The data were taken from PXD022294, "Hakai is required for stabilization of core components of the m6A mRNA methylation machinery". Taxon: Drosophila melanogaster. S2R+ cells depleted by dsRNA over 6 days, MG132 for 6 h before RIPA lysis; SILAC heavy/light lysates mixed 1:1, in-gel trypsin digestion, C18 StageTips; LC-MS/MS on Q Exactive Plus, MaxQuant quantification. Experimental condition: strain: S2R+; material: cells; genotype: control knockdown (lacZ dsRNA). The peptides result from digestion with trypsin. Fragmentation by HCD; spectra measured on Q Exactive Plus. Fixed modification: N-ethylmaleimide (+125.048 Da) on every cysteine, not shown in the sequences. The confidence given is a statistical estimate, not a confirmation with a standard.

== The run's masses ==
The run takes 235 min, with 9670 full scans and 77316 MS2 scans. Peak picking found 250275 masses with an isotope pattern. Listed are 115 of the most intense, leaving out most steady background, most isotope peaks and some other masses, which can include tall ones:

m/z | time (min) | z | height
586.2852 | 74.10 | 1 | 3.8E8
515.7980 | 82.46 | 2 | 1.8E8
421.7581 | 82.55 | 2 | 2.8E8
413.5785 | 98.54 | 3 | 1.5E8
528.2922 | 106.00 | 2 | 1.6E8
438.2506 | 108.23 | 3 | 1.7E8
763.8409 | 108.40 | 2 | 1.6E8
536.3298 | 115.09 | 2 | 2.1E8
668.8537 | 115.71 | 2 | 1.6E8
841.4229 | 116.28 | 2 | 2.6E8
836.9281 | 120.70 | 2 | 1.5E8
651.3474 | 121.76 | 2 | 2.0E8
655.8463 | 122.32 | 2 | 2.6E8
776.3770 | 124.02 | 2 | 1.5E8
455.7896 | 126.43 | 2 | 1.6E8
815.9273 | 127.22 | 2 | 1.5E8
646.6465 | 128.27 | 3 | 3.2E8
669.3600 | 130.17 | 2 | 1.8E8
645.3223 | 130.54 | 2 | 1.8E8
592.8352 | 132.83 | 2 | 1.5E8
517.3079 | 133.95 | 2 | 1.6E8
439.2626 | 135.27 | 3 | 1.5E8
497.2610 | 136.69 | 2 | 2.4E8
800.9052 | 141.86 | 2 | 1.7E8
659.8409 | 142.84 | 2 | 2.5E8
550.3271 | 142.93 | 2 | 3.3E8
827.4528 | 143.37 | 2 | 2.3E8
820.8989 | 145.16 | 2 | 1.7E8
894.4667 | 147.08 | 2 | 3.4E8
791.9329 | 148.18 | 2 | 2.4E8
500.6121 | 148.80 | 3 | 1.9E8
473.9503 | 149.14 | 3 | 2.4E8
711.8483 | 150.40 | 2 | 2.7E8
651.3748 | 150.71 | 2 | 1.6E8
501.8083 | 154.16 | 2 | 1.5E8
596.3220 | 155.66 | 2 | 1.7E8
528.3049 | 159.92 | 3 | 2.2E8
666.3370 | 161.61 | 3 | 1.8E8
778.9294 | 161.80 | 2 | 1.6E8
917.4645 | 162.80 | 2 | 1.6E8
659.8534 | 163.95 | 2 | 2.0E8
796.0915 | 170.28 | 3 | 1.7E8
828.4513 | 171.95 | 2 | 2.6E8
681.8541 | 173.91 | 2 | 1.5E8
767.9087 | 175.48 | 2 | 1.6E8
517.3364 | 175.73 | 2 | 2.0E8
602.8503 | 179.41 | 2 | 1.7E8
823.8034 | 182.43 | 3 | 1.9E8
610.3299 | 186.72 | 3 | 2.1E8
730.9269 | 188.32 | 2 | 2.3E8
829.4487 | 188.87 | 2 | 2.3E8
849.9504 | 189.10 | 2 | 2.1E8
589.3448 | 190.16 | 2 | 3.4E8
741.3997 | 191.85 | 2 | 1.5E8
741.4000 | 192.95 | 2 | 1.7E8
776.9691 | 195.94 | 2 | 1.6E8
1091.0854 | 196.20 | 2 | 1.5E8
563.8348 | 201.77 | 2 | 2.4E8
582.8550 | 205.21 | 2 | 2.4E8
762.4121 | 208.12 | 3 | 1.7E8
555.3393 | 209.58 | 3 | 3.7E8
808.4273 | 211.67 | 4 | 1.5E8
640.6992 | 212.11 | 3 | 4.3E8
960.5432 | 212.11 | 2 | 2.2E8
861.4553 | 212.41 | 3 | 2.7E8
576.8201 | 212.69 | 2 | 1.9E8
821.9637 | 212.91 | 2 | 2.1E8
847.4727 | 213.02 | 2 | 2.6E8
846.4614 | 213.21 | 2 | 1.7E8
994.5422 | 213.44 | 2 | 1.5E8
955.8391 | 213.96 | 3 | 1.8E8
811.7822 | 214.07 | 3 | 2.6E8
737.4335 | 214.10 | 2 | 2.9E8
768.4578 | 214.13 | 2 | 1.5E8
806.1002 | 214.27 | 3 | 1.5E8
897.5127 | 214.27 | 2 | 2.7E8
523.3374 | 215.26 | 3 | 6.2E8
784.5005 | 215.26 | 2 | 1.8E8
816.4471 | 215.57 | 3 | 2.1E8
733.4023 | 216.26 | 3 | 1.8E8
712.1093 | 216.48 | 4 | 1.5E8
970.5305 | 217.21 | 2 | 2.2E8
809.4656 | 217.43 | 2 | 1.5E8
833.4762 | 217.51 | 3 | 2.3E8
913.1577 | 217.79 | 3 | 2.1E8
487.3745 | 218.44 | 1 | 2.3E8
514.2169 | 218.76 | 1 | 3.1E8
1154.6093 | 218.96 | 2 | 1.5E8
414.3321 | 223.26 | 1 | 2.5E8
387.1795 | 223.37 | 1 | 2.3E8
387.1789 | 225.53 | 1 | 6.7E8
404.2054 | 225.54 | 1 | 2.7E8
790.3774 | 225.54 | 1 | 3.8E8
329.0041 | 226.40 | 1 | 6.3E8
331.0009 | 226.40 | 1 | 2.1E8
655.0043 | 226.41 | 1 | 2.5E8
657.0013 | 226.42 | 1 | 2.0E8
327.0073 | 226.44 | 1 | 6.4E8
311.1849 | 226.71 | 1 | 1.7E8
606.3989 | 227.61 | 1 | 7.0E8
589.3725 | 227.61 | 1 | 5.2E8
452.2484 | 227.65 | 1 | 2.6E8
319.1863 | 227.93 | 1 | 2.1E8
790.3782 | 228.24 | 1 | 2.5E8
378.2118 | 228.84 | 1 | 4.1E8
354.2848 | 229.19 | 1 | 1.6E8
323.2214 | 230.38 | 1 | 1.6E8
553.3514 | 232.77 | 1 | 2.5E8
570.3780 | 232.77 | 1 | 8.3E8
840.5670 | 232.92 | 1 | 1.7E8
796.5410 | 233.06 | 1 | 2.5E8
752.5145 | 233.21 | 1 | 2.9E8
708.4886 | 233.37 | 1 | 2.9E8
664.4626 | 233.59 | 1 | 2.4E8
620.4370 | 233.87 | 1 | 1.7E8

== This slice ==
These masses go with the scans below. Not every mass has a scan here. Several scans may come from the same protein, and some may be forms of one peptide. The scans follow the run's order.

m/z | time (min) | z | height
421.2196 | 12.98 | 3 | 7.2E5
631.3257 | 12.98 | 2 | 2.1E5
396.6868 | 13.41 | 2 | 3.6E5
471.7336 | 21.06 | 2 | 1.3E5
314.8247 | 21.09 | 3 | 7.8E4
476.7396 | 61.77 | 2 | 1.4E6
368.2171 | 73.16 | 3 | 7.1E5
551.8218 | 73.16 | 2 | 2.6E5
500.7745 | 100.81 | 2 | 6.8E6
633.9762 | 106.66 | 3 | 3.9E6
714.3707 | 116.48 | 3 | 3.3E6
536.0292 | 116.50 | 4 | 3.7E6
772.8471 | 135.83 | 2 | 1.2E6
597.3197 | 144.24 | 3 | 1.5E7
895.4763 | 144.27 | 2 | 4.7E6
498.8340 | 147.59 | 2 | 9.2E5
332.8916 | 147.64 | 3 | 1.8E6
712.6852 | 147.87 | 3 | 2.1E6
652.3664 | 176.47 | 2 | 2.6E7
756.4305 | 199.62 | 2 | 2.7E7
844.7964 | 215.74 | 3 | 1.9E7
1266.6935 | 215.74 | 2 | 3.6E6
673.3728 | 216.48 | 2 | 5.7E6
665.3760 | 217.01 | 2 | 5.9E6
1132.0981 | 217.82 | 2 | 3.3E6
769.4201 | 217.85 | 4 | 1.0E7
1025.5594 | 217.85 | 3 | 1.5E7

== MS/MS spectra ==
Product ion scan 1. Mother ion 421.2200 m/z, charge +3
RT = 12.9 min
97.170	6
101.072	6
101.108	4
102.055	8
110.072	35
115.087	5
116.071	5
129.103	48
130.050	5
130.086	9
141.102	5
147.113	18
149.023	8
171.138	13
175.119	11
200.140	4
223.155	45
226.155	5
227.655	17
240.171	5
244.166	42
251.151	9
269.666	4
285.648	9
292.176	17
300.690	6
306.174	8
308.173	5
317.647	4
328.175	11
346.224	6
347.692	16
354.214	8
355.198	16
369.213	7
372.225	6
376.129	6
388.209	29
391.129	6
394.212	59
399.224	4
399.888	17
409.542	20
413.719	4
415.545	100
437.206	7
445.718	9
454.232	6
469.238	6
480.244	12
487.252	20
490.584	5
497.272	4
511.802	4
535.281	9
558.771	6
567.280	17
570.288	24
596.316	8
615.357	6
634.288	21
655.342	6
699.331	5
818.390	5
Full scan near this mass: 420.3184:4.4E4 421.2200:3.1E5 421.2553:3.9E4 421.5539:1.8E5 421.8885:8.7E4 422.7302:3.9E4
Peptide: KKELEM[+15.9949]DQPK
Conf.: almost certain, 99%
Source protein: Intermembrane lipid transfer protein Vps13 (Vps13, A1Z713)
Fragment matches: 415.545: prec-NH3+++ | 129.103: b2++ | 244.166: y2+ | 388.209: b6++ | 570.288: y5-CH4SO+ | 634.288: y5+ | 487.252: y4+ | 147.113: y1+ | 399.888: prec-CH4SO+++ | 567.280: y9++ | 355.198: y3-NH3+ | 535.281: y9-CH4SO++ | 130.086: y1-NH3+ | 285.648: y5-CH4SO++ | 445.718: b7++ | 102.055: imm. E | 306.174: b5-NH3++ | 354.214: y3-H2O+ | 369.213: b3-NH3+ | 437.206: b7-NH3++ | 101.072: imm. Q | 372.225: y3+ | 469.238: y4-H2O+ | 558.771: y9-NH3++ | 391.129: int M[+15.9949]DQ | 226.155: y2-H2O+ | 699.331: y6-CH4SO+ | 240.171: b2-NH3+ | 317.647: y5++ | 101.108: a1+

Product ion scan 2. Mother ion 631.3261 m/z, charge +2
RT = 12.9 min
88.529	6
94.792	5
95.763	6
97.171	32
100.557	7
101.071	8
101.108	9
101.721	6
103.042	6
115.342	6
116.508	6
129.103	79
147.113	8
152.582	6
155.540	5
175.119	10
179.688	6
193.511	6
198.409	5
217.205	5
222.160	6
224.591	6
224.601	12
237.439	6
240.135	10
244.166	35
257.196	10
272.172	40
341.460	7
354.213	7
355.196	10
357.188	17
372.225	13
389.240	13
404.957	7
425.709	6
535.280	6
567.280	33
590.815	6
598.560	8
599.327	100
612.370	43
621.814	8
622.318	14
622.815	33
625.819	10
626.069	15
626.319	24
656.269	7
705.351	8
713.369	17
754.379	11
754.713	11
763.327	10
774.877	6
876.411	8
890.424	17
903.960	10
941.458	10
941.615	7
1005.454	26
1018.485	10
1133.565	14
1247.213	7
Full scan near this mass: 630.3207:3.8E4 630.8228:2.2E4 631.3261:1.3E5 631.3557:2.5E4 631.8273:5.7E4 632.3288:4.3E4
Same neutral mass as scan 1, at another charge and at about the same time. Recurring here: scan 1's y1+, y2+, y3+ and y9++.
Peptide: KKELEM[+15.9949]DQPK
Conf.: almost certain, 99%
Source protein: Intermembrane lipid transfer protein Vps13 (Vps13, A1Z713)
Fragment matches: 599.327: prec-CH4SO++ | 129.103: y1-H2O+ | 244.166: y2+ | 567.280: y9++ | 622.815: prec-NH3++ | 1005.454: y8+ | 890.424: b7+ | 622.318: prec-H2O++ | 1133.565: y9+ | 372.225: y3+ | 763.327: y6+ | 355.196: y3-NH3+ | 1018.485: b8+ | 941.458: y8-CH4SO+ | 257.196: b2+ | 101.108: a1+ | 876.411: y7+ | 101.071: imm. Q | 147.113: y1+ | 354.213: y3-H2O+ | 535.280: y9-CH4SO++

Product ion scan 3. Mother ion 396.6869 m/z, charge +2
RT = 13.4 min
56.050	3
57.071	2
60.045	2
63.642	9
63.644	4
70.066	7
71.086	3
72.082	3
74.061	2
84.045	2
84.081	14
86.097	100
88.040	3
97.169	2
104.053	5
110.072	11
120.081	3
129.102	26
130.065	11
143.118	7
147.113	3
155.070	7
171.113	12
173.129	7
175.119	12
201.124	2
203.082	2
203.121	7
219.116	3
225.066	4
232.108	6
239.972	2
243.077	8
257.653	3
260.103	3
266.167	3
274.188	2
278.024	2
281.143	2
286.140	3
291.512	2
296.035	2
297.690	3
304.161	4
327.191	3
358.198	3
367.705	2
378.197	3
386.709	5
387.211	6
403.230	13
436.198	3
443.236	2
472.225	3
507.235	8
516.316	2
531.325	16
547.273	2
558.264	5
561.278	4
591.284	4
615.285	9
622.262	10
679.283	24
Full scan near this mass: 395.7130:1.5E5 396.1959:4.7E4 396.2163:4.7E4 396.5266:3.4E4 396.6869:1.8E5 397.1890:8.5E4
Peptide: LGDAM[+15.9949]NR
Conf.: almost certain, 99%
Source protein: Intermembrane lipid transfer protein Vps13 (Vps13, A1Z713)
Fragment matches: 86.097: imm. L/I | 679.283: y6+ | 175.119: y1+ | 171.113: b2+ | 622.262: y5+ | 615.285: y6-CH4SO+ | 507.235: y4+ | 143.118: a2+ | 558.264: y5-CH4SO+ | 104.053: imm. M | 88.040: imm. D | 286.140: b3+ | 436.198: y3+ | 443.236: y4-CH4SO+

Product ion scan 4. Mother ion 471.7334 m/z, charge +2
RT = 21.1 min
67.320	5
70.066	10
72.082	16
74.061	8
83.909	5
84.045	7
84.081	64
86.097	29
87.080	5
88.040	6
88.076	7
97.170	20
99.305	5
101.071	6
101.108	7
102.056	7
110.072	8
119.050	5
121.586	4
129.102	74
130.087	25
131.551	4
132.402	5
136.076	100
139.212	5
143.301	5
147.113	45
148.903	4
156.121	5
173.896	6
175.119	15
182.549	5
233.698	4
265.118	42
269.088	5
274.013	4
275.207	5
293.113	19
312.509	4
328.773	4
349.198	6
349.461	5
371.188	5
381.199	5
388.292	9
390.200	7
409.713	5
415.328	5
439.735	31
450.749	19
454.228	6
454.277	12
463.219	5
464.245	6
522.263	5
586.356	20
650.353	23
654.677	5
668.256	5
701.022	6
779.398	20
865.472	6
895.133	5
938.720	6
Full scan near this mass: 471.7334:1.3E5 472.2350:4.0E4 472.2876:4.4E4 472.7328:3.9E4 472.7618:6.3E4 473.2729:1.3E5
Peptide: YEM[+15.9949]DLKK
Conf.: almost certain, 99%
Source protein: Intermembrane lipid transfer protein Vps13 (Vps13, A1Z713)
Fragment matches: 136.076: imm. Y | 129.102: y1-H2O+ | 84.081: imm. K-NH3 | 147.113: y1+ | 265.118: a2+ | 439.735: prec-CH4SO++ | 86.097: imm. L/I | 130.087: y1-NH3+ | 650.353: y5+ | 586.356: y5-CH4SO+ | 779.398: y6+ | 293.113: b2+ | 388.292: y3+ | 102.056: imm. E | 101.108: imm. K | 390.200: y6++ | 84.045: imm. E-H2O | 88.040: imm. D | 275.207: y2+ | 463.219: prec-NH3++ | 381.199: y6-H2O++ | 668.256: b5+

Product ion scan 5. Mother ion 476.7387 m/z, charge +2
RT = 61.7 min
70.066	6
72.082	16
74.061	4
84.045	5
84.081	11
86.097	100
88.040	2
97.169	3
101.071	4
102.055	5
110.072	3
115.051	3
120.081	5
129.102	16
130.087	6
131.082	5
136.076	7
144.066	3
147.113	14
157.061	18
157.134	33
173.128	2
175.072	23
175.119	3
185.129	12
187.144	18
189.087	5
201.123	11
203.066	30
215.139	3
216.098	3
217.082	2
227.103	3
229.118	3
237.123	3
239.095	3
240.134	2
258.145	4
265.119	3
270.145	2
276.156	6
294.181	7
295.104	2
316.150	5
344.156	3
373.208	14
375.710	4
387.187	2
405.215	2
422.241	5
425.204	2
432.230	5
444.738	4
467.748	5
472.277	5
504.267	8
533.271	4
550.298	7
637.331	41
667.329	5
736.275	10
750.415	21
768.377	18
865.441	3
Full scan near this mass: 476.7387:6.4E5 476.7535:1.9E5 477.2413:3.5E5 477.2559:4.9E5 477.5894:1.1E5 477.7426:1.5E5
Peptide: SDLSQQFK
Conf.: almost certain, 99%
Source protein: Intermembrane lipid transfer protein Vps13 (Vps13, A1Z713)
Fragment matches: 86.097: imm. L/I | 637.331: y5+ | 203.066: b2+ | 175.072: a2+ | 750.415: y6+ | 129.102: y1-H2O+ | 147.113: y1+ | 84.081: imm. K-NH3 | 201.123: int LS | 294.181: y2+ | 550.298: y4+ | 130.087: y1-NH3+ | 120.081: imm. F | 316.150: b3+ | 84.045: imm. Q-NH3 | 422.241: y3+ | 533.271: y4-NH3+ | 375.710: y6++ | 101.071: imm. Q | 865.441: y7+ | 216.098: int SQ | 229.118: int DL | 344.156: int SQQ | 405.215: y3-NH3+ | 173.128: int LS-CO | 88.040: imm. D

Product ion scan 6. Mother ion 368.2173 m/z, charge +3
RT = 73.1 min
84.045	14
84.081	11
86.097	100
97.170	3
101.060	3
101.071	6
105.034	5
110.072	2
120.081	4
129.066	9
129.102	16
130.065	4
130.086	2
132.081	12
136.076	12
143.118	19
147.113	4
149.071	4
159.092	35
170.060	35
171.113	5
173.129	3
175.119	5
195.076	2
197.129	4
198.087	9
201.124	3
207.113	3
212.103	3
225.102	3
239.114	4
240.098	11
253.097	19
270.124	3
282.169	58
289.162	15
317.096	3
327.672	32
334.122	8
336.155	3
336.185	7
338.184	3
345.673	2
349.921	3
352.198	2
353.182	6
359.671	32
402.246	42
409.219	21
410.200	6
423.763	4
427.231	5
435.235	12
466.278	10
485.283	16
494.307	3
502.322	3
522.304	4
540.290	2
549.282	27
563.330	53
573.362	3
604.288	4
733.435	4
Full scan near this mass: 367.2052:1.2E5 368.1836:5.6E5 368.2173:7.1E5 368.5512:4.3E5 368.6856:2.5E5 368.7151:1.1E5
Peptide: QQLGIPYRK
Conf.: almost certain, 99%
Source protein: Intermembrane lipid transfer protein Vps13 (Vps13, A1Z713)
Fragment matches: 86.097: imm. L/I | 282.169: y4++ | 563.330: y4+ | 409.219: b4-H2O+ | 143.118: int LG-CO | 129.102: y1-H2O+ | 84.045: imm. Q-NH3 | 136.076: imm. Y | 240.098: b2-NH3+ | 84.081: imm. K-NH3 | 466.278: y3+ | 353.182: b3-NH3+ | 101.071: a1+ | 410.200: b4-NH3+ | 171.113: int LG | 427.231: b4+ | 147.113: y1+ | 423.763: y7++ | 239.114: b2-H2O+ | 733.435: y6+ | 522.304: b5-H2O+ | 130.086: y1-NH3+ | 352.198: b3-H2O+

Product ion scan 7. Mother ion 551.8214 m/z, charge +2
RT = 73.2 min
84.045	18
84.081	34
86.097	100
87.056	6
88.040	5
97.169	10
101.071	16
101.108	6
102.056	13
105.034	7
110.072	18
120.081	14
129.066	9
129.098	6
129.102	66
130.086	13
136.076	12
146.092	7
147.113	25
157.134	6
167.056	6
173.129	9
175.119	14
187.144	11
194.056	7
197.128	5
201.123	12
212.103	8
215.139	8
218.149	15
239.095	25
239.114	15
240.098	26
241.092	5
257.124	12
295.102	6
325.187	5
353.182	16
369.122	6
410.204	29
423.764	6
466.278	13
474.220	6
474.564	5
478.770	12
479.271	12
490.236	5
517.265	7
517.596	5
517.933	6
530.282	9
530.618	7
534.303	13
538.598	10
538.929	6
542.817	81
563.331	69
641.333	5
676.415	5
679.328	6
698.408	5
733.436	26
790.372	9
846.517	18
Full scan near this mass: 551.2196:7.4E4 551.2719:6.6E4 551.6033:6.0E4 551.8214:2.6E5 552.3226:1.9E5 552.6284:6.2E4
The same neutral mass as scan 6, at another charge and at about the same time. The peaks in common include scan 6's y1+, y3+, y4+, y6+ and y7++.
Peptide: QQLGIPYRK
Conf.: almost certain, 99%
Source protein: Intermembrane lipid transfer protein Vps13 (Vps13, A1Z713)
Fragment matches: 86.097: imm. L/I | 542.817: prec-H2O++ | 563.331: y4+ | 129.102: y1-H2O+ | 84.081: imm. K-NH3 | 410.204: b4-NH3+ | 240.098: b2-NH3+ | 733.436: y6+ | 147.113: y1+ | 846.517: y7+ | 84.045: imm. Q-NH3 | 353.182: b3-NH3+ | 101.071: a1+ | 239.114: b2-H2O+ | 466.278: y3+ | 130.086: y1-NH3+ | 257.124: b2+ | 479.271: b8++ isotope | 136.076: imm. Y | 478.770: b8++ | 101.108: imm. K | 423.764: y7++ | 676.415: y5+

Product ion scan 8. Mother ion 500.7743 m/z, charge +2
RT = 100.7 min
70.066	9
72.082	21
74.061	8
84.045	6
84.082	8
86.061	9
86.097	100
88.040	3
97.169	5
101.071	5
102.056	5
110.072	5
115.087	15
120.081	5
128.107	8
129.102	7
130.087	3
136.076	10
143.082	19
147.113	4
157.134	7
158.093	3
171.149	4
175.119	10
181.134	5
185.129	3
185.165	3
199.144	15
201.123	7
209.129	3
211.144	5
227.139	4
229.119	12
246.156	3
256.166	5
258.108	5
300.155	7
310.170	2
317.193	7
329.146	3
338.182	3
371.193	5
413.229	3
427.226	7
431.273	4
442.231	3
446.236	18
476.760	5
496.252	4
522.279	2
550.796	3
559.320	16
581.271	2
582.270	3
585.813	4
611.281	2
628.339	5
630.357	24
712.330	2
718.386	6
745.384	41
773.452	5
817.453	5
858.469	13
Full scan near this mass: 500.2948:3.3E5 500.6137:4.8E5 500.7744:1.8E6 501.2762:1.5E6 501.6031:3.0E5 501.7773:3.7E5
Peptide: AALDALEAAR
Conf.: almost certain, 99%
Source protein: Intermembrane lipid transfer protein Vps13 (Vps13, A1Z713)
Fragment matches: 86.097: imm. L/I | 745.384: y7+ | 630.357: y6+ | 143.082: b2+ | 446.236: y4+ | 559.320: y5+ | 115.087: a2+ | 858.469: y8+ | 229.119: int LD | 175.119: y1+ | 201.123: int LD-CO | 317.193: y3+ | 300.155: int ALD | 157.134: int AL-CO | 84.045: imm. E-H2O | 102.056: imm. E | 371.193: b4+ | 256.166: b3+ | 185.129: int AL | 442.231: b5+ | 246.156: y2+ | 158.093: y1-NH3+ | 88.040: imm. D
Probably co-isolated: RHEVPPHVFAITDSAYR/4 at m/z 499.51, with 338.182: y2+ | 496.252: y4+ | 522.279: b4+ | 611.281: y5+ | 712.330: y6+

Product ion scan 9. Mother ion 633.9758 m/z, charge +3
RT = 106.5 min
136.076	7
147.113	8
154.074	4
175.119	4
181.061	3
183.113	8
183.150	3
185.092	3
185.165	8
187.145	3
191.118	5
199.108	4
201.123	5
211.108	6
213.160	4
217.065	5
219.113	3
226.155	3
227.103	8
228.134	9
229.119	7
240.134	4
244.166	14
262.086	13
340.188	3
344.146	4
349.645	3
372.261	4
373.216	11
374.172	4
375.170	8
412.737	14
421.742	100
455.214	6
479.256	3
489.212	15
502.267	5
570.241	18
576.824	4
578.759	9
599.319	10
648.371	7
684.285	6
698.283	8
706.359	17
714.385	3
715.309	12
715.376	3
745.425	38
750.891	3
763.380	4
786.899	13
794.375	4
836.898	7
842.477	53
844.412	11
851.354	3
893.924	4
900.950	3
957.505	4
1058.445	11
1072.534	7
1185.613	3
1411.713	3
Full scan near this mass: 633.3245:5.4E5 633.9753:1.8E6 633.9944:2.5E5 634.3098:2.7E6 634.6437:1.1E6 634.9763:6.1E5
Peptide: LNM[+15.9949]NPELDDPPFEKPK
Conf.: almost certain, 99%
Source protein: Intermembrane lipid transfer protein Vps13 (Vps13, A1Z713)
Fragment matches: 421.742: y7++ | 842.477: y7+ | 745.425: y6+ | 570.241: int PELDD | 706.359: y12++ | 489.212: b4+ | 244.166: y2+ | 412.737: y7-H2O++ | 262.086: int NM[+15.9949] | 715.309: b6+ | 373.216: y6++ | 1058.445: b9+ | 599.319: int PPFEK | 228.134: b2+ | 375.170: b3+ | 227.103: int PE | 698.283: b6-NH3+ | 147.113: y1+ | 648.371: y5+ | 836.898: y14++ | 229.119: int LD | 1072.534: y9+ | 211.108: b2-NH3+ | 455.214: int PELD | 201.123: int LD-CO | 502.267: int PFEK | 763.380: y13++ | 199.108: int PE-CO | 372.261: y3+ | 344.146: int LDD | 957.505: y8+ | 893.924: y15++ | 374.172: int PFE | 1185.613: y10+ | 1411.713: y12+ | 479.256: y8++ | 226.155: y2-H2O+ | 340.188: int PEL

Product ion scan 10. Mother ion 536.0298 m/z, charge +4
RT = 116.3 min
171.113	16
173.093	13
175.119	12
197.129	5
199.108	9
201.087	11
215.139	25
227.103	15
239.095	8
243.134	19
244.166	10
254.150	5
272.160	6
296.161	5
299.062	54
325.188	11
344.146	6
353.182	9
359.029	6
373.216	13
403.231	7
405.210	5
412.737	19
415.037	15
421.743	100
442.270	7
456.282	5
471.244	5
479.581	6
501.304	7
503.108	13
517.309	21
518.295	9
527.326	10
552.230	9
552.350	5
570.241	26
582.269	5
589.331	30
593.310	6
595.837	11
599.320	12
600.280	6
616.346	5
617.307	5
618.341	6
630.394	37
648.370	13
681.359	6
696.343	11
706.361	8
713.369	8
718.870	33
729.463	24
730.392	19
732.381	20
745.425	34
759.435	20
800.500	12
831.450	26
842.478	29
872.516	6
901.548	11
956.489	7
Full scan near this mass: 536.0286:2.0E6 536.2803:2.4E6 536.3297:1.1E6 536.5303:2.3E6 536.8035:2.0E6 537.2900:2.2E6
Against scan 9, the neutral mass is about 241.18 Da heavier. The peaks in common include scan 9's y2+, y5+, y6+, y6++, y7+, y7++ and y12++. Shifted by that mass: scan 9's b3+ to 616.346 (b5+ here), b4+ to 730.392 (b6+ here), b6+ to 956.489 (b8+ here).
Peptide: LKLNM[+15.9949]NPELDDPPFEKPK
Conf.: highly likely, 90%
Source protein: Intermembrane lipid transfer protein Vps13 (Vps13, A1Z713)
Fragment matches: 421.743: y7++ | 745.425: y6+ | 842.478: y7+ | 570.241: int PELDD | 730.392: b6+ | 412.737: y7-H2O++ | 373.216: y6++ | 648.370: y5+ | 599.320: b5-NH3+ | 244.166: y2+ | 706.361: y12++ | 713.369: b6-NH3+ | 956.489: b8+ | 501.304: y4+ | 593.310: y10++ | 344.146: int LDD | 471.244: y12+++ | 552.350: b5-CH4SO+ | 616.346: b5+
Probably co-isolated: VATAVLSIAAR/2 at m/z 536.33, with 171.113: b2+ | 175.119: y1+ | 272.160: b3+ | 442.270: b5+ | 517.309: y5+ | 630.394: y6+ | 729.463: y7+ | 800.500: y8+ | 901.548: y9+

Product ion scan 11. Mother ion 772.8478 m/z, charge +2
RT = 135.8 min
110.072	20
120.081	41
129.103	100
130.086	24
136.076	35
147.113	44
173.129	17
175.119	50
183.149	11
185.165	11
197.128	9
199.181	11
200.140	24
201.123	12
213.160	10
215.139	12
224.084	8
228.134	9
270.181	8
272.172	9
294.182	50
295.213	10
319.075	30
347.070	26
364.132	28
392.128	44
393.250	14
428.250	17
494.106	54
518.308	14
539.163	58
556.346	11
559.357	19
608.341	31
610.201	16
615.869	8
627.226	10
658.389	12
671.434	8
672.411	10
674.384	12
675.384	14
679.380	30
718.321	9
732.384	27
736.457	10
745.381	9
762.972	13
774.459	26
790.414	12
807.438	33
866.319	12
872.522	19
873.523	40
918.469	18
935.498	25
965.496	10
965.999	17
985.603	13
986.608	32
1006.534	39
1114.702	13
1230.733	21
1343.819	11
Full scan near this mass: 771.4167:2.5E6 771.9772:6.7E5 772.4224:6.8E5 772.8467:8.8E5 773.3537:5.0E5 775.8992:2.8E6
Peptide: CYM[+15.9949]AQQASQVFK
Conf.: almost certain, 99%
Source protein: Intermembrane lipid transfer protein Vps13 (Vps13, A1Z713)
Fragment matches: 129.103: y1-H2O+ | 539.163: b3+ | 294.182: y2+ | 392.128: b2+ | 147.113: y1+ | 120.081: imm. F | 1006.534: y9+ | 136.076: imm. Y | 807.438: y7+ | 608.341: y5+ | 679.380: y6+ | 364.132: a2+ | 935.498: y8+ | 130.086: y1-NH3+ | 918.469: y8-NH3+ | 610.201: b4+ | 393.250: y3+ | 866.319: b6+ | 790.414: y7-NH3+

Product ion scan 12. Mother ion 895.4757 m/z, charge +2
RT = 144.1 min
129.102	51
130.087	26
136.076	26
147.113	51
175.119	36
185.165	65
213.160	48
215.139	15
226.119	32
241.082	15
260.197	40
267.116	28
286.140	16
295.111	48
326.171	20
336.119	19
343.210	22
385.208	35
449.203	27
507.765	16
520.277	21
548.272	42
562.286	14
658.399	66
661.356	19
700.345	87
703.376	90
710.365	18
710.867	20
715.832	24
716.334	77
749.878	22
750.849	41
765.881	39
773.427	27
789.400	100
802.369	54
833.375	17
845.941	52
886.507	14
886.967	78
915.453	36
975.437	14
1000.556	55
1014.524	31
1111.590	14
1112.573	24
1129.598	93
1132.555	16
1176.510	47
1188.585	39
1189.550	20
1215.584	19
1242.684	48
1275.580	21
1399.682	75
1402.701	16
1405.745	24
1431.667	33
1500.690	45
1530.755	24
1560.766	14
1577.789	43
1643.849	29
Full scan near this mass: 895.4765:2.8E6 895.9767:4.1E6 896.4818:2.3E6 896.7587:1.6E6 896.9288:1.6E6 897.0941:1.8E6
Peptide: VLGDYIENLDRNQLK
Conf.: almost certain, 99%
Source protein: Intermembrane lipid transfer protein Vps13 (Vps13, A1Z713)
Fragment matches: 789.400: y13++ | 1129.598: y9+ | 703.376: y11++ | 886.967: prec-NH3++ | 658.399: y5+ | 185.165: a2+ | 1000.556: y8+ | 845.941: y14++ | 129.102: y1-H2O+ | 147.113: y1+ | 1242.684: y10+ | 213.160: b2+ | 1577.789: y13+ | 548.272: b5+ | 260.197: y2+ | 765.881: b13++ | 385.208: b4+ | 1643.849: b14+ | 449.203: int LGDY | 773.427: y6+ | 130.087: y1-NH3+ | 136.076: imm. Y | 1112.573: y9-NH3+ | 1530.755: b13+ | 1405.745: y11+ | 520.277: a5+ | 336.119: int GDY | 661.356: b6+ | 286.140: int LGD | 1402.701: b12+ | 1132.555: b10+ | 1560.766: y13-NH3+ | 1111.590: y9-H2O+ | 886.507: y7+

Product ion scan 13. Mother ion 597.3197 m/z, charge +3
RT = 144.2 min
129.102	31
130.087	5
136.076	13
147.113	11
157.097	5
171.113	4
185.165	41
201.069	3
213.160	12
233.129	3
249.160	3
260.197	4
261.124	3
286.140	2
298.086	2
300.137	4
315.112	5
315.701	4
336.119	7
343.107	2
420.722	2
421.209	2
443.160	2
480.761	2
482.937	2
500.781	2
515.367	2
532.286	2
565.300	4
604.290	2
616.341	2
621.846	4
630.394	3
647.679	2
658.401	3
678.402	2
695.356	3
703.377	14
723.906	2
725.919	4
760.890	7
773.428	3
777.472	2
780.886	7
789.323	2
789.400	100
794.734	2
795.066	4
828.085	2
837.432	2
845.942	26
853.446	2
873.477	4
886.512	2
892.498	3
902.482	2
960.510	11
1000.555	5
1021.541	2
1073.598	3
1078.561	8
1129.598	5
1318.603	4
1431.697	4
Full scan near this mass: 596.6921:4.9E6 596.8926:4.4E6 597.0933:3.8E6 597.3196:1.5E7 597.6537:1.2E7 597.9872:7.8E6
The same neutral mass as scan 12, in a different charge state and at about the same time. Recurring here: that scan's y5+, y6+, y7+, y8+, y9+, y11++, y13++ and y14++.
Peptide: VLGDYIENLDRNQLK
Conf.: almost certain, 99%
Source protein: Intermembrane lipid transfer protein Vps13 (Vps13, A1Z713)
Fragment matches: 789.400: y13++ | 185.165: a2+ | 129.102: y1-H2O+ | 845.942: y14++ | 703.377: y11++ | 136.076: imm. Y | 213.160: b2+ | 147.113: y1+ | 780.886: y13-NH3++ | 760.890: y12++ | 336.119: int GDY | 130.087: y1-NH3+ | 1129.598: y9+ | 1000.555: y8+ | 171.113: int LG | 621.846: y10++ | 260.197: y2+ | 565.300: y9++ | 773.428: y6+ | 658.401: y5+ | 886.512: y7+ | 286.140: int LGD | 500.781: y8++ | 837.432: y14-NH3++
Probably co-isolated: GVNCVDYYHGGDKPYLISGADDRLVK/5 at m/z 596.69, with 157.097: b2+ | 515.367: y4+ | 630.394: y5+ | 873.477: y8+ | 960.510: y9+ | 1073.598: y10+

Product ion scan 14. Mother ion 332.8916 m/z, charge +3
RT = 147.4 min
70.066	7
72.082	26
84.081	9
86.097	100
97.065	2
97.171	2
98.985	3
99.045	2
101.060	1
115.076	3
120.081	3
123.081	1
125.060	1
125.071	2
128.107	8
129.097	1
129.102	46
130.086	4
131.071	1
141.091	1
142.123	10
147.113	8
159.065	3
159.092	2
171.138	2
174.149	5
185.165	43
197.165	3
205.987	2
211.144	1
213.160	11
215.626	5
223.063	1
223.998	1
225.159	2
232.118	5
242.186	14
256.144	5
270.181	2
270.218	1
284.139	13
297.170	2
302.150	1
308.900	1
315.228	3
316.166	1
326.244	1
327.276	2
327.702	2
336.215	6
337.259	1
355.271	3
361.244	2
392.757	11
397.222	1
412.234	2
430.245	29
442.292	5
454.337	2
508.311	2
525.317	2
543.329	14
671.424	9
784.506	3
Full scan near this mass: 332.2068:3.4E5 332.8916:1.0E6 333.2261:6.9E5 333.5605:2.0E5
Peptide: LVLKIPWK
Conf.: almost certain, 99%
Source protein: Intermembrane lipid transfer protein Vps13 (Vps13, A1Z713)
Fragment matches: 86.097: imm. L/I | 129.102: y1-H2O+ | 185.165: a2+ | 430.245: y3+ | 72.082: imm. V | 543.329: y4+ | 242.186: int LK | 284.139: int PW | 392.757: y6++ | 213.160: b2+ | 84.081: imm. K-NH3 | 671.424: y5+ | 147.113: y1+ | 70.066: imm. P | 336.215: y5++ | 256.144: int PW-CO | 442.292: y7++ | 215.626: y3++ | 130.086: y1-NH3+ | 784.506: y6+ | 355.271: int LKI | 159.092: imm. W | 454.337: b4+ | 327.702: y5-NH3++ | 412.234: y3-H2O+ | 525.317: y4-H2O+ | 326.244: b3+ | 316.166: y2-NH3+ | 211.144: int IP | 397.222: int IPW

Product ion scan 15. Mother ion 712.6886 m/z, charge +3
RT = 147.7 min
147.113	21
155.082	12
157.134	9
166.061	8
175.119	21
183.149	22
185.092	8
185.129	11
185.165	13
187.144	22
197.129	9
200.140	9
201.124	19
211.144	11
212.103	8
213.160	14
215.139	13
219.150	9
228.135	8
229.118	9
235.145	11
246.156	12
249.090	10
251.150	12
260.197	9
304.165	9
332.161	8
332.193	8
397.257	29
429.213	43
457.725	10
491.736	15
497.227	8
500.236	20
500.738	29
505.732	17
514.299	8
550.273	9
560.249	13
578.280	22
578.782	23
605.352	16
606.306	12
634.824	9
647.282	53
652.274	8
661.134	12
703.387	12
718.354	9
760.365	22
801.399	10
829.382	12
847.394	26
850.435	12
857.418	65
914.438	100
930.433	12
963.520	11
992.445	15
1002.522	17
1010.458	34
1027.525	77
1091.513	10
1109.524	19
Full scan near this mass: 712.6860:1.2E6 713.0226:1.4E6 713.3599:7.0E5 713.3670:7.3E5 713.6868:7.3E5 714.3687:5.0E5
Peptide: ETKPNYNYVLGPISCNAK
Conf.: almost certain, 99%
Source protein: Intermembrane lipid transfer protein Vps13 (Vps13, A1Z713)
Fragment matches: 914.438: y8+ | 1027.525: y9+ | 857.418: y7+ | 647.282: y5+ | 429.213: y7++ | 1010.458: b8+ | 847.394: b7+ | 760.365: y6+ | 183.149: int PI-CO | 147.113: y1+ | 1109.524: b9+ | 201.124: y2-NH3+ | 505.732: b8++ | 992.445: b8-H2O+ | 213.160: int VL | 560.249: y4+ | 185.165: int VL-CO | 829.382: b7-H2O+ | 155.082: int GP | 211.144: int PI | 1091.513: b9-H2O+ | 457.725: y8++ | 200.140: y2-H2O+ | 212.103: int PN | 332.193: y3+ | 652.274: int PNYNY

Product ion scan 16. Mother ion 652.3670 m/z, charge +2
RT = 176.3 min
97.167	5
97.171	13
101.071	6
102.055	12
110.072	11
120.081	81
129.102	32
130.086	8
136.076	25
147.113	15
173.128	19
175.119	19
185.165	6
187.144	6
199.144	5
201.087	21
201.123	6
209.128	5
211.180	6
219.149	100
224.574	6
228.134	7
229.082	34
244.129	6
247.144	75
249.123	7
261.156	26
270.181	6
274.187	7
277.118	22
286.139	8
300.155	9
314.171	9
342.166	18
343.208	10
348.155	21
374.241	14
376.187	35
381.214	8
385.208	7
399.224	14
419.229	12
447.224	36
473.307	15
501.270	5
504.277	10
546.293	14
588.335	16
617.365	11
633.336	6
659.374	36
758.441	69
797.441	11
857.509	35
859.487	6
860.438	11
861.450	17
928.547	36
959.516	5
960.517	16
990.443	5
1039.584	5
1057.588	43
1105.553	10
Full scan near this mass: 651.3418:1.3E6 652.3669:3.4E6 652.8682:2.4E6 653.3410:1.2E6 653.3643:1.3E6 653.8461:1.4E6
Peptide: VFEAVVADVLNK
Conf.: almost certain, 99%
Source protein: Intermembrane lipid transfer protein Vps13 (Vps13, A1Z713)
Fragment matches: 219.149: a2+ | 120.081: imm. F | 247.144: b2+ | 758.441: y7+ | 1057.588: y10+ | 447.224: b4+ | 659.374: y6+ | 928.547: y9+ | 376.187: b3+ | 857.509: y8+ | 129.102: y1-H2O+ | 261.156: y2+ | 277.118: int FE | 348.155: int FEA | 201.087: int EA | 588.335: y5+ | 147.113: y1+ | 473.307: y4+ | 399.224: int EAVV | 546.293: b5+ | 374.241: y3+ | 419.229: a4+ | 102.055: imm. E | 300.155: int EAV | 286.139: int VAD | 130.086: y1-NH3+ | 228.134: int LN | 249.123: int FE-CO | 385.208: int VVAD | 244.129: y2-NH3+ | 270.181: int AVV | 1039.584: y10-H2O+ | 199.144: int VV

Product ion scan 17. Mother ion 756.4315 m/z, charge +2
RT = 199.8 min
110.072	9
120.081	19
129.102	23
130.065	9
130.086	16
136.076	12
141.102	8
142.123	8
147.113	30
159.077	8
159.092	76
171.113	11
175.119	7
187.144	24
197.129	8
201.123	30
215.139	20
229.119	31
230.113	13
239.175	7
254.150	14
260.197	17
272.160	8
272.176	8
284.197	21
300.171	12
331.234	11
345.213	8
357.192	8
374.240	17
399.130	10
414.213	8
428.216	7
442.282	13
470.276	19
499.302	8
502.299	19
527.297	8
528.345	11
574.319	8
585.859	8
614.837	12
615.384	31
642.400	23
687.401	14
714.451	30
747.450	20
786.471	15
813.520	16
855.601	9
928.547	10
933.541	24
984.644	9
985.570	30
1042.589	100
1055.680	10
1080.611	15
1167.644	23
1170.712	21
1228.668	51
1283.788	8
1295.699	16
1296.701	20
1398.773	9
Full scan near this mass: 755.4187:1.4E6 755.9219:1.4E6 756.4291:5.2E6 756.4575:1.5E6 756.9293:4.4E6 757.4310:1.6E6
Peptide: IGIWGGDVVLQNLK
Conf.: almost certain, 99%
Source protein: Intermembrane lipid transfer protein Vps13 (Vps13, A1Z713)
Fragment matches: 1042.589: y10+ | 159.092: imm. W | 1228.668: y11+ | 615.384: y5+ | 985.570: y9+ | 147.113: y1+ | 714.451: y6+ | 129.102: y1-H2O+ | 284.197: b3+ | 502.299: y4+ | 470.276: b4+ | 260.197: y2+ | 374.240: y3+ | 130.086: y1-NH3+ | 813.520: y7+ | 442.282: a4+ | 614.837: y11++ | 300.171: int IW | 171.113: b2+ | 928.547: y8+ | 1398.773: y13+ | 414.213: int GIWG | 272.176: int IW-CO | 499.302: a5+ | 357.192: int GIW | 527.297: b5+

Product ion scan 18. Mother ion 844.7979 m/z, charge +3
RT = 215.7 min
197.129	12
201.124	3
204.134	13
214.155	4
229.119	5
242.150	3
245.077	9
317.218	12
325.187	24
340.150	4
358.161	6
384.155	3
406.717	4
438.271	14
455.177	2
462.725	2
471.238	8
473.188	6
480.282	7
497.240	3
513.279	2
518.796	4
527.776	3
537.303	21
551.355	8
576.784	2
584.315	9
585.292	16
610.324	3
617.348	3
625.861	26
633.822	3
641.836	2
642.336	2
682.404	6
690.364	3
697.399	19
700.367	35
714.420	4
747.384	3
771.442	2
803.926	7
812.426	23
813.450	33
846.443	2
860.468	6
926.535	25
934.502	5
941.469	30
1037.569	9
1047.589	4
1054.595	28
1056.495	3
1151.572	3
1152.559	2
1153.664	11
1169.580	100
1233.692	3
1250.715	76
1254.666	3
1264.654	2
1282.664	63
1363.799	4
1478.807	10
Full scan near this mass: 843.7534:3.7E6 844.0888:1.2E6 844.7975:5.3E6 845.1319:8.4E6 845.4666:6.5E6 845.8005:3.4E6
Peptide: IRENALDELDLPVQLIYGYLGK
Conf.: almost certain, 99%
Source protein: Intermembrane lipid transfer protein Vps13 (Vps13, A1Z713)
Fragment matches: 1169.580: b10+ | 1250.715: y11+ | 1282.664: b11+ | 700.367: y6+ | 813.450: y7+ | 941.469: b8+ | 1054.595: y9+ | 625.861: y11++ | 926.535: y8+ | 325.187: int PVQ | 812.426: b7+ | 537.303: y5+ | 697.399: b6+ | 585.292: b10++ | 438.271: int LPVQ | 204.134: y2+ | 317.218: y3+ | 197.129: int PV | 1153.664: y10+ | 1037.569: y9-NH3+ | 245.077: int DE | 584.315: b5+ | 471.238: b8++ | 551.355: int PVQLI | 803.926: b14++ | 480.282: y4+ | 358.161: int LDE | 473.188: int DELD | 860.468: b15++ | 682.404: y12++ | 229.119: int LD | 714.420: int PVQLIY | 340.150: int LDE-H2O | 1363.799: y12+ | 214.155: int QL-CO | 406.717: b7++ | 617.348: y11-NH3++ | 1254.666: a11+ | 527.776: b9++ | 384.155: int YGY | 497.240: int IYGY | 1233.692: y11-NH3+ | 690.364: b12++ | 1151.572: b10-H2O+ | 242.150: int QL | 201.124: int LD-CO | 513.279: b4+ | 1264.654: b11-H2O+ | 462.725: b8-NH3++ | 1152.559: b10-NH3+ | 642.336: b11++ isotope | 641.836: b11++ | 576.784: b10-NH3++

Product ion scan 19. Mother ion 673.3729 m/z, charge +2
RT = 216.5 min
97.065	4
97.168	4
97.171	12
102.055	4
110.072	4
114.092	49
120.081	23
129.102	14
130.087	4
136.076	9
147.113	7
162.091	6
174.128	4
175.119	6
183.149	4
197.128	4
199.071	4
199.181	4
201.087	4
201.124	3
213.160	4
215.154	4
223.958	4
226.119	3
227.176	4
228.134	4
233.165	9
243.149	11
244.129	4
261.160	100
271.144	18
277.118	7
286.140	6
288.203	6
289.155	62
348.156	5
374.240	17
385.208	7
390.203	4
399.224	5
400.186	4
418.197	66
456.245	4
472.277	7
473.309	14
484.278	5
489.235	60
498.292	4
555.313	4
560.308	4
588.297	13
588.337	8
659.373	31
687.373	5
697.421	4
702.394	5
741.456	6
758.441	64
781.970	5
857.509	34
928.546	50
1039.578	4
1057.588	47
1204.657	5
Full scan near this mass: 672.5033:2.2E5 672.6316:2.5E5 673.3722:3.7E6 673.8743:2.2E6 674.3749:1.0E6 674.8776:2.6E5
Compared with scan 16, the neutral mass is about 42.01 Da heavier. Recurring here: that scan's y3+, y4+, y5+, y6+, y7+, y8+, y9+ and y10+. Shifted by that mass: that scan's b2+ to 289.155, b3+ to 418.197, b4+ to 489.235, b5+ to 588.297.
Peptide: [+42.0106]-VFEAVVADVLNK
Conf.: almost certain, 99%
Source protein: Intermembrane lipid transfer protein Vps13 (Vps13, A1Z713)
Fragment matches: 418.197: b3+ | 758.441: y7+ | 289.155: b2+ | 489.235: b4+ | 928.546: y9+ | 114.092: a1+ | 1057.588: y10+ | 857.509: y8+ | 659.373: y6+ | 120.081: imm. F | 271.144: b2-H2O+ | 374.240: y3+ | 129.102: y1-H2O+ | 473.309: y4+ | 588.297: b5+ | 588.337: y5+ | 385.208: int VVAD | 147.113: y1+ | 277.118: int FE | 286.140: int VAD | 1204.657: y11+ | 399.224: int EAVV | 348.156: int FEA | 687.373: b6+ | 1039.578: y10-H2O+ | 201.087: int EA | 130.087: y1-NH3+ | 560.308: a5+ | 400.186: b3-H2O+ | 228.134: int LN | 390.203: a3+ | 244.129: y2-NH3+ | 213.160: int VL | 102.055: imm. E

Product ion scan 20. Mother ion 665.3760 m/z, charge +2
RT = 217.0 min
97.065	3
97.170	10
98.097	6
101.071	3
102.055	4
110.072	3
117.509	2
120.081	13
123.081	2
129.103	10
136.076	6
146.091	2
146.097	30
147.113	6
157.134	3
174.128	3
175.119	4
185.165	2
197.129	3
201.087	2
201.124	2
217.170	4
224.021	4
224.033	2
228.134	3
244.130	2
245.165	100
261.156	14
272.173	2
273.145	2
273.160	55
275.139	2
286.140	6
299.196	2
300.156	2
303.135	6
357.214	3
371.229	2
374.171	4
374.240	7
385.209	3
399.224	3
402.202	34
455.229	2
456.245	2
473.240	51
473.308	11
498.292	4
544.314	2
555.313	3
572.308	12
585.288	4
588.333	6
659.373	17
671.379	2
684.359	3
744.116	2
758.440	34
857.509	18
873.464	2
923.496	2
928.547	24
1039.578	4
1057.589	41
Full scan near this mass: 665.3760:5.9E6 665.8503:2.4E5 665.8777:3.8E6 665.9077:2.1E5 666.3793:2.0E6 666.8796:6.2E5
Compared with scan 16, this peptide measures about 26.02 Da heavier. Shared peaks include scan 16's y3+, y4+, y5+, y6+, y7+, y8+, y9+ and y10+. Moved by the same mass: that scan's b2+ to 273.160, b3+ to 402.202, b4+ to 473.240, b5+ to 572.308.
Peptide: [+26.0157]-VFEAVVADVLNK
Conf.: more likely than not, 80%
Source protein: Intermembrane lipid transfer protein Vps13 (Vps13, A1Z713), if the peptide is right
Fragment matches: 245.165: a2+ | 273.160: b2+ | 473.240: b4+ | 1057.589: y10+ | 758.440: y7+ | 402.202: b3+ | 928.547: y9+ | 857.509: y8+ | 659.373: y6+ | 261.156: y2+ | 120.081: imm. F | 572.308: b5+ | 473.308: y4+ | 129.103: y1-H2O+ | 374.240: y3+ | 286.140: int VAD | 147.113: y1+ | 588.333: y5+ | 98.097: a1+ | 102.055: imm. E | 1039.578: y10-H2O+ | 385.209: int VVAD | 399.224: int EAVV | 228.134: int LN | 357.214: y3-NH3+ | 544.314: a5+ | 201.087: int EA | 455.229: b4-H2O+ | 671.379: b6+ | 300.156: int EAV | 244.130: y2-NH3+

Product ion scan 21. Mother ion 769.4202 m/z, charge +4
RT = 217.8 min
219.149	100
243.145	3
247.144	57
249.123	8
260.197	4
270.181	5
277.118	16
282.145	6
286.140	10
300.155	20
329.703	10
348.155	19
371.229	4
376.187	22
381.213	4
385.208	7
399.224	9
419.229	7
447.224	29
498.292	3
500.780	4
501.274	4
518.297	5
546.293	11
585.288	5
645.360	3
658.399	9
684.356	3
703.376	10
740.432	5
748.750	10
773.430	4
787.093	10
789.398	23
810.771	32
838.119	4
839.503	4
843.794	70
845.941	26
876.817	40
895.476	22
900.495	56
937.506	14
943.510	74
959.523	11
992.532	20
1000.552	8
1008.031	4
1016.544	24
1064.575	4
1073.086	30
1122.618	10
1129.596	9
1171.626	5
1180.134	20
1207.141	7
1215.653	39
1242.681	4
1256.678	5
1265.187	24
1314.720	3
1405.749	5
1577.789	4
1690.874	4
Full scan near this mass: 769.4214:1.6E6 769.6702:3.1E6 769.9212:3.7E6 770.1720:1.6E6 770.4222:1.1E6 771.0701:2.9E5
Against scan 13, the neutral mass is about 1284.71 Da heavier. The peaks in common include that scan's y5+, y6+, y8+, y8++, y9+, y11++, y13++ and y14++.
Peptide: VFEAVVADVLNKVLGDYIENLDRNQLK
Conf.: almost certain, 99%
Source protein: Intermembrane lipid transfer protein Vps13 (Vps13, A1Z713)
Fragment matches: 219.149: a2+ | 943.510: y25+++ | 843.794: y22+++ | 247.144: b2+ | 900.495: y24+++ | 876.817: y23+++ | 1215.653: y21++ | 810.771: y21+++ | 1073.086: y18++ | 447.224: b4+ | 845.941: y14++ | 1016.544: y17++ | 1265.187: y22++ | 789.398: y13++ | 895.476: y15++ | 376.187: b3+ | 300.155: int EAV | 1180.134: y20++ | 992.532: y26+++ | 348.155: int FEA | 277.118: int FE | 546.293: b5+ | 959.523: y16++ | 1122.618: y19++ | 703.376: y11++ | 286.140: int VAD | 787.093: y20+++ | 748.750: y19+++ | 329.703: y5++ | 399.224: int EAVV | 1129.596: y9+ | 658.399: y5+ | 249.123: int FE-CO | 1000.552: y8+ | 419.229: a4+ | 385.208: int VVAD | 1207.141: y21-NH3++ | 282.145: int EAV-H2O | 270.181: int AVV | 740.432: b14-H2O++ | 1405.749: y11+ | 1256.678: y22-NH3++ | 518.297: a5+ | 1171.626: y20-NH3++ | 1577.789: y13+ | 1064.575: y18-NH3++ | 500.780: y8++ | 1690.874: y14+ | 773.430: y6+ | 260.197: y2+ | 1008.031: y17-NH3++ | 371.229: y3-NH3+ | 1242.681: y10+ | 243.145: int NK | 1314.720: y23++ | 645.360: b6+

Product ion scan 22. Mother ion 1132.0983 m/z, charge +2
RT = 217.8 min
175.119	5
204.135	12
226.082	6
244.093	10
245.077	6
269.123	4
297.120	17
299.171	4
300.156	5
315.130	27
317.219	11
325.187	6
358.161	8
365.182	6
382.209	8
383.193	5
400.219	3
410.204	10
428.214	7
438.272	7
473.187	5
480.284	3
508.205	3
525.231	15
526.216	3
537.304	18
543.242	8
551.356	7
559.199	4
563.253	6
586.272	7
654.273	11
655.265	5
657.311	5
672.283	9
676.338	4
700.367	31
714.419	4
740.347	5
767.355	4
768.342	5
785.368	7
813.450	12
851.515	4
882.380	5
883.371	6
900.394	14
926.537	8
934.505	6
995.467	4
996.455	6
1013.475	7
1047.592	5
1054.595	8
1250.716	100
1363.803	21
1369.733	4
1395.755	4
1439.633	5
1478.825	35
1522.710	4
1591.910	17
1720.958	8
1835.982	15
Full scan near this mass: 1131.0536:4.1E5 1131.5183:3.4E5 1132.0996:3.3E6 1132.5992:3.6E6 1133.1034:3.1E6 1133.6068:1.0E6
Compared with scan 18, the neutral mass is about 269.19 Da lighter. The peaks in common include scan 18's y4+, y5+, y6+, y7+, y8+, y9+, y11+ and y12+. Shifted by that mass: scan 18's b4+ to 244.093 (b2+ here), b5+ to 315.130 (b3+ here), b6+ to 428.214 (b4+ here), b7+ to 543.242 (b5+ here), b8+ to 672.283 (b6+ here).
Peptide: ENALDELDLPVQLIYGYLGK
Conf.: almost certain, 99%
Source protein: Intermembrane lipid transfer protein Vps13 (Vps13, A1Z713)
Fragment matches: 1250.716: y11+ | 1478.825: y13+ | 700.367: y6+ | 315.130: b3+ | 1363.803: y12+ | 537.304: y5+ | 297.120: b3-H2O+ | 1591.910: y14+ | 525.231: b5-H2O+ | 1835.982: y16+ | 900.394: b8+ | 813.450: y7+ | 204.135: y2+ | 317.219: y3+ | 654.273: b6-H2O+ | 410.204: b4-H2O+ | 244.093: b2+ | 672.283: b6+ | 926.537: y8+ | 1054.595: y9+ | 1720.958: y15+ | 543.242: b5+ | 358.161: int LDE | 785.368: b7+ | 438.272: int LPVQ | 551.356: int PVQLI | 1013.475: b9+ | 428.214: b4+ | 226.082: b2-H2O+ | 245.077: int DE | 325.187: int PVQ | 996.455: b9-NH3+ | 883.371: b8-NH3+ | 473.187: int DELD | 768.342: b7-NH3+ | 882.380: b8-H2O+ | 300.156: int ALD | 767.355: b7-H2O+ | 714.419: int PVQLIY | 995.467: b9-H2O+ | 299.171: int NAL | 480.284: y4+ | 400.219: a4+ | 526.216: b5-NH3+

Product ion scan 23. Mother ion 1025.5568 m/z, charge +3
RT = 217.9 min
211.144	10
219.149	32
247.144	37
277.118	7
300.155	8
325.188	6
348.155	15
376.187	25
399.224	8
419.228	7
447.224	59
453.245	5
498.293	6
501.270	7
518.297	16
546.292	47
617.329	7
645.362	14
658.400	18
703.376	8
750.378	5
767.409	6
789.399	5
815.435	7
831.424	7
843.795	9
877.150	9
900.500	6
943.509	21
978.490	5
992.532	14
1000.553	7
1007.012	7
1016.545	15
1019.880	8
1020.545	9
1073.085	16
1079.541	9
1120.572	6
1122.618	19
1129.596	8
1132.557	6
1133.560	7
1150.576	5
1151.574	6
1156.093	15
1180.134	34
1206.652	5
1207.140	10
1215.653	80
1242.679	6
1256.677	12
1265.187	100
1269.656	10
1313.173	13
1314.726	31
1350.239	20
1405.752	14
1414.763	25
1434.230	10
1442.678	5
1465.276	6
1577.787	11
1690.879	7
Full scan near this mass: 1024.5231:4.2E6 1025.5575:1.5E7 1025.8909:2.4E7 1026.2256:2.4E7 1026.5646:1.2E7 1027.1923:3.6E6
Same neutral mass as scan 21, in a different charge state and at about the same time. Shared peaks include that scan's y19++, y20++, y21++, y22++, y23++, y24+++, y25+++ and y26+++.
Peptide: VFEAVVADVLNKVLGDYIENLDRNQLK
Conf.: almost certain, 99%
Source protein: Intermembrane lipid transfer protein Vps13 (Vps13, A1Z713)
Fragment matches: 1265.187: y22++ | 1215.653: y21++ | 447.224: b4+ | 546.292: b5+ | 247.144: b2+ | 1180.134: y20++ | 219.149: a2+ | 1314.726: y23++ | 376.187: b3+ | 1414.763: y25++ | 943.509: y25+++ | 1350.239: y24++ | 1122.618: y19++ | 658.400: y5+ | 1073.085: y18++ | 518.297: a5+ | 1016.545: y17++ | 348.155: int FEA | 645.362: b6+ | 1405.752: y11+ | 992.532: y26+++ | 1256.677: y22-NH3++ | 1577.787: y13+ | 1207.140: y21-NH3++ | 703.376: y11++ | 399.224: int EAVV | 1019.880: prec-NH3+++ | 1129.596: y9+ | 300.155: int EAV | 831.424: b8+ | 419.228: a4+ | 1000.553: y8+ | 1690.879: y14+ | 277.118: int FE | 900.500: y24+++ | 1242.679: y10+ | 789.399: y13++ | 1206.652: y21-H2O++

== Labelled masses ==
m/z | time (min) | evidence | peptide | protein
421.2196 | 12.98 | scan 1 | KKELEM[+15.9949]DQPK | Vps13
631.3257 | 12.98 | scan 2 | KKELEM[+15.9949]DQPK | Vps13
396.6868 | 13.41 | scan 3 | LGDAM[+15.9949]NR | Vps13
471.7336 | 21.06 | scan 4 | YEM[+15.9949]DLKK | Vps13
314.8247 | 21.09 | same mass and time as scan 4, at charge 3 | YEM[+15.9949]DLKK | Vps13
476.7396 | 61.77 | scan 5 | SDLSQQFK | Vps13
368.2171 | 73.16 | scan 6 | QQLGIPYRK | Vps13
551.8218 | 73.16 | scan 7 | QQLGIPYRK | Vps13
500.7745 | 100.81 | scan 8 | AALDALEAAR | Vps13
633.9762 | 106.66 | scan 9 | LNM[+15.9949]NPELDDPPFEKPK | Vps13
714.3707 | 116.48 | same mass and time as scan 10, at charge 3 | LKLNM[+15.9949]NPELDDPPFEKPK | Vps13
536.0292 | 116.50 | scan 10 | LKLNM[+15.9949]NPELDDPPFEKPK | Vps13
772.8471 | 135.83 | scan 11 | CYM[+15.9949]AQQASQVFK | Vps13
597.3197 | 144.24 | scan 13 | VLGDYIENLDRNQLK | Vps13
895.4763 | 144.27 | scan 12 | VLGDYIENLDRNQLK | Vps13
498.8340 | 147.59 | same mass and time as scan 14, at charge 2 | LVLKIPWK | Vps13
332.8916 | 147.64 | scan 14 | LVLKIPWK | Vps13
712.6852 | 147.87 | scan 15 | ETKPNYNYVLGPISCNAK | Vps13
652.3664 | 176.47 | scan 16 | VFEAVVADVLNK | Vps13
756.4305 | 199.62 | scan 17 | IGIWGGDVVLQNLK | Vps13
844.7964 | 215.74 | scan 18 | IRENALDELDLPVQLIYGYLGK | Vps13
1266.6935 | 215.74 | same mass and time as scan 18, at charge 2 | IRENALDELDLPVQLIYGYLGK | Vps13
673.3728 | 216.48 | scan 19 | [+42.0106]-VFEAVVADVLNK | Vps13
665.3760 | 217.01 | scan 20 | [+26.0157]-VFEAVVADVLNK (uncertain) | Vps13, if the peptide is right
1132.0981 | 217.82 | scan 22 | ENALDELDLPVQLIYGYLGK | Vps13
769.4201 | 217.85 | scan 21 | VFEAVVADVLNKVLGDYIENLDRNQLK | Vps13
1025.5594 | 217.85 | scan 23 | VFEAVVADVLNKVLGDYIENLDRNQLK | Vps13

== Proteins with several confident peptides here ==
- Scans 1, 2, 3, 4, 5, 6, 7, 8, 9, 10, 11, 12, 13, 14, 15, 16, 17, 18, 19, 21, 22 and 23: 17 peptides of Intermembrane lipid transfer protein Vps13 (Vps13, A1Z713). These scans cover residues 2-72, 106-132, 191-202, 225-232, 239-274 and 299-314 of its 3321 residues. Scan 20 may belong here too.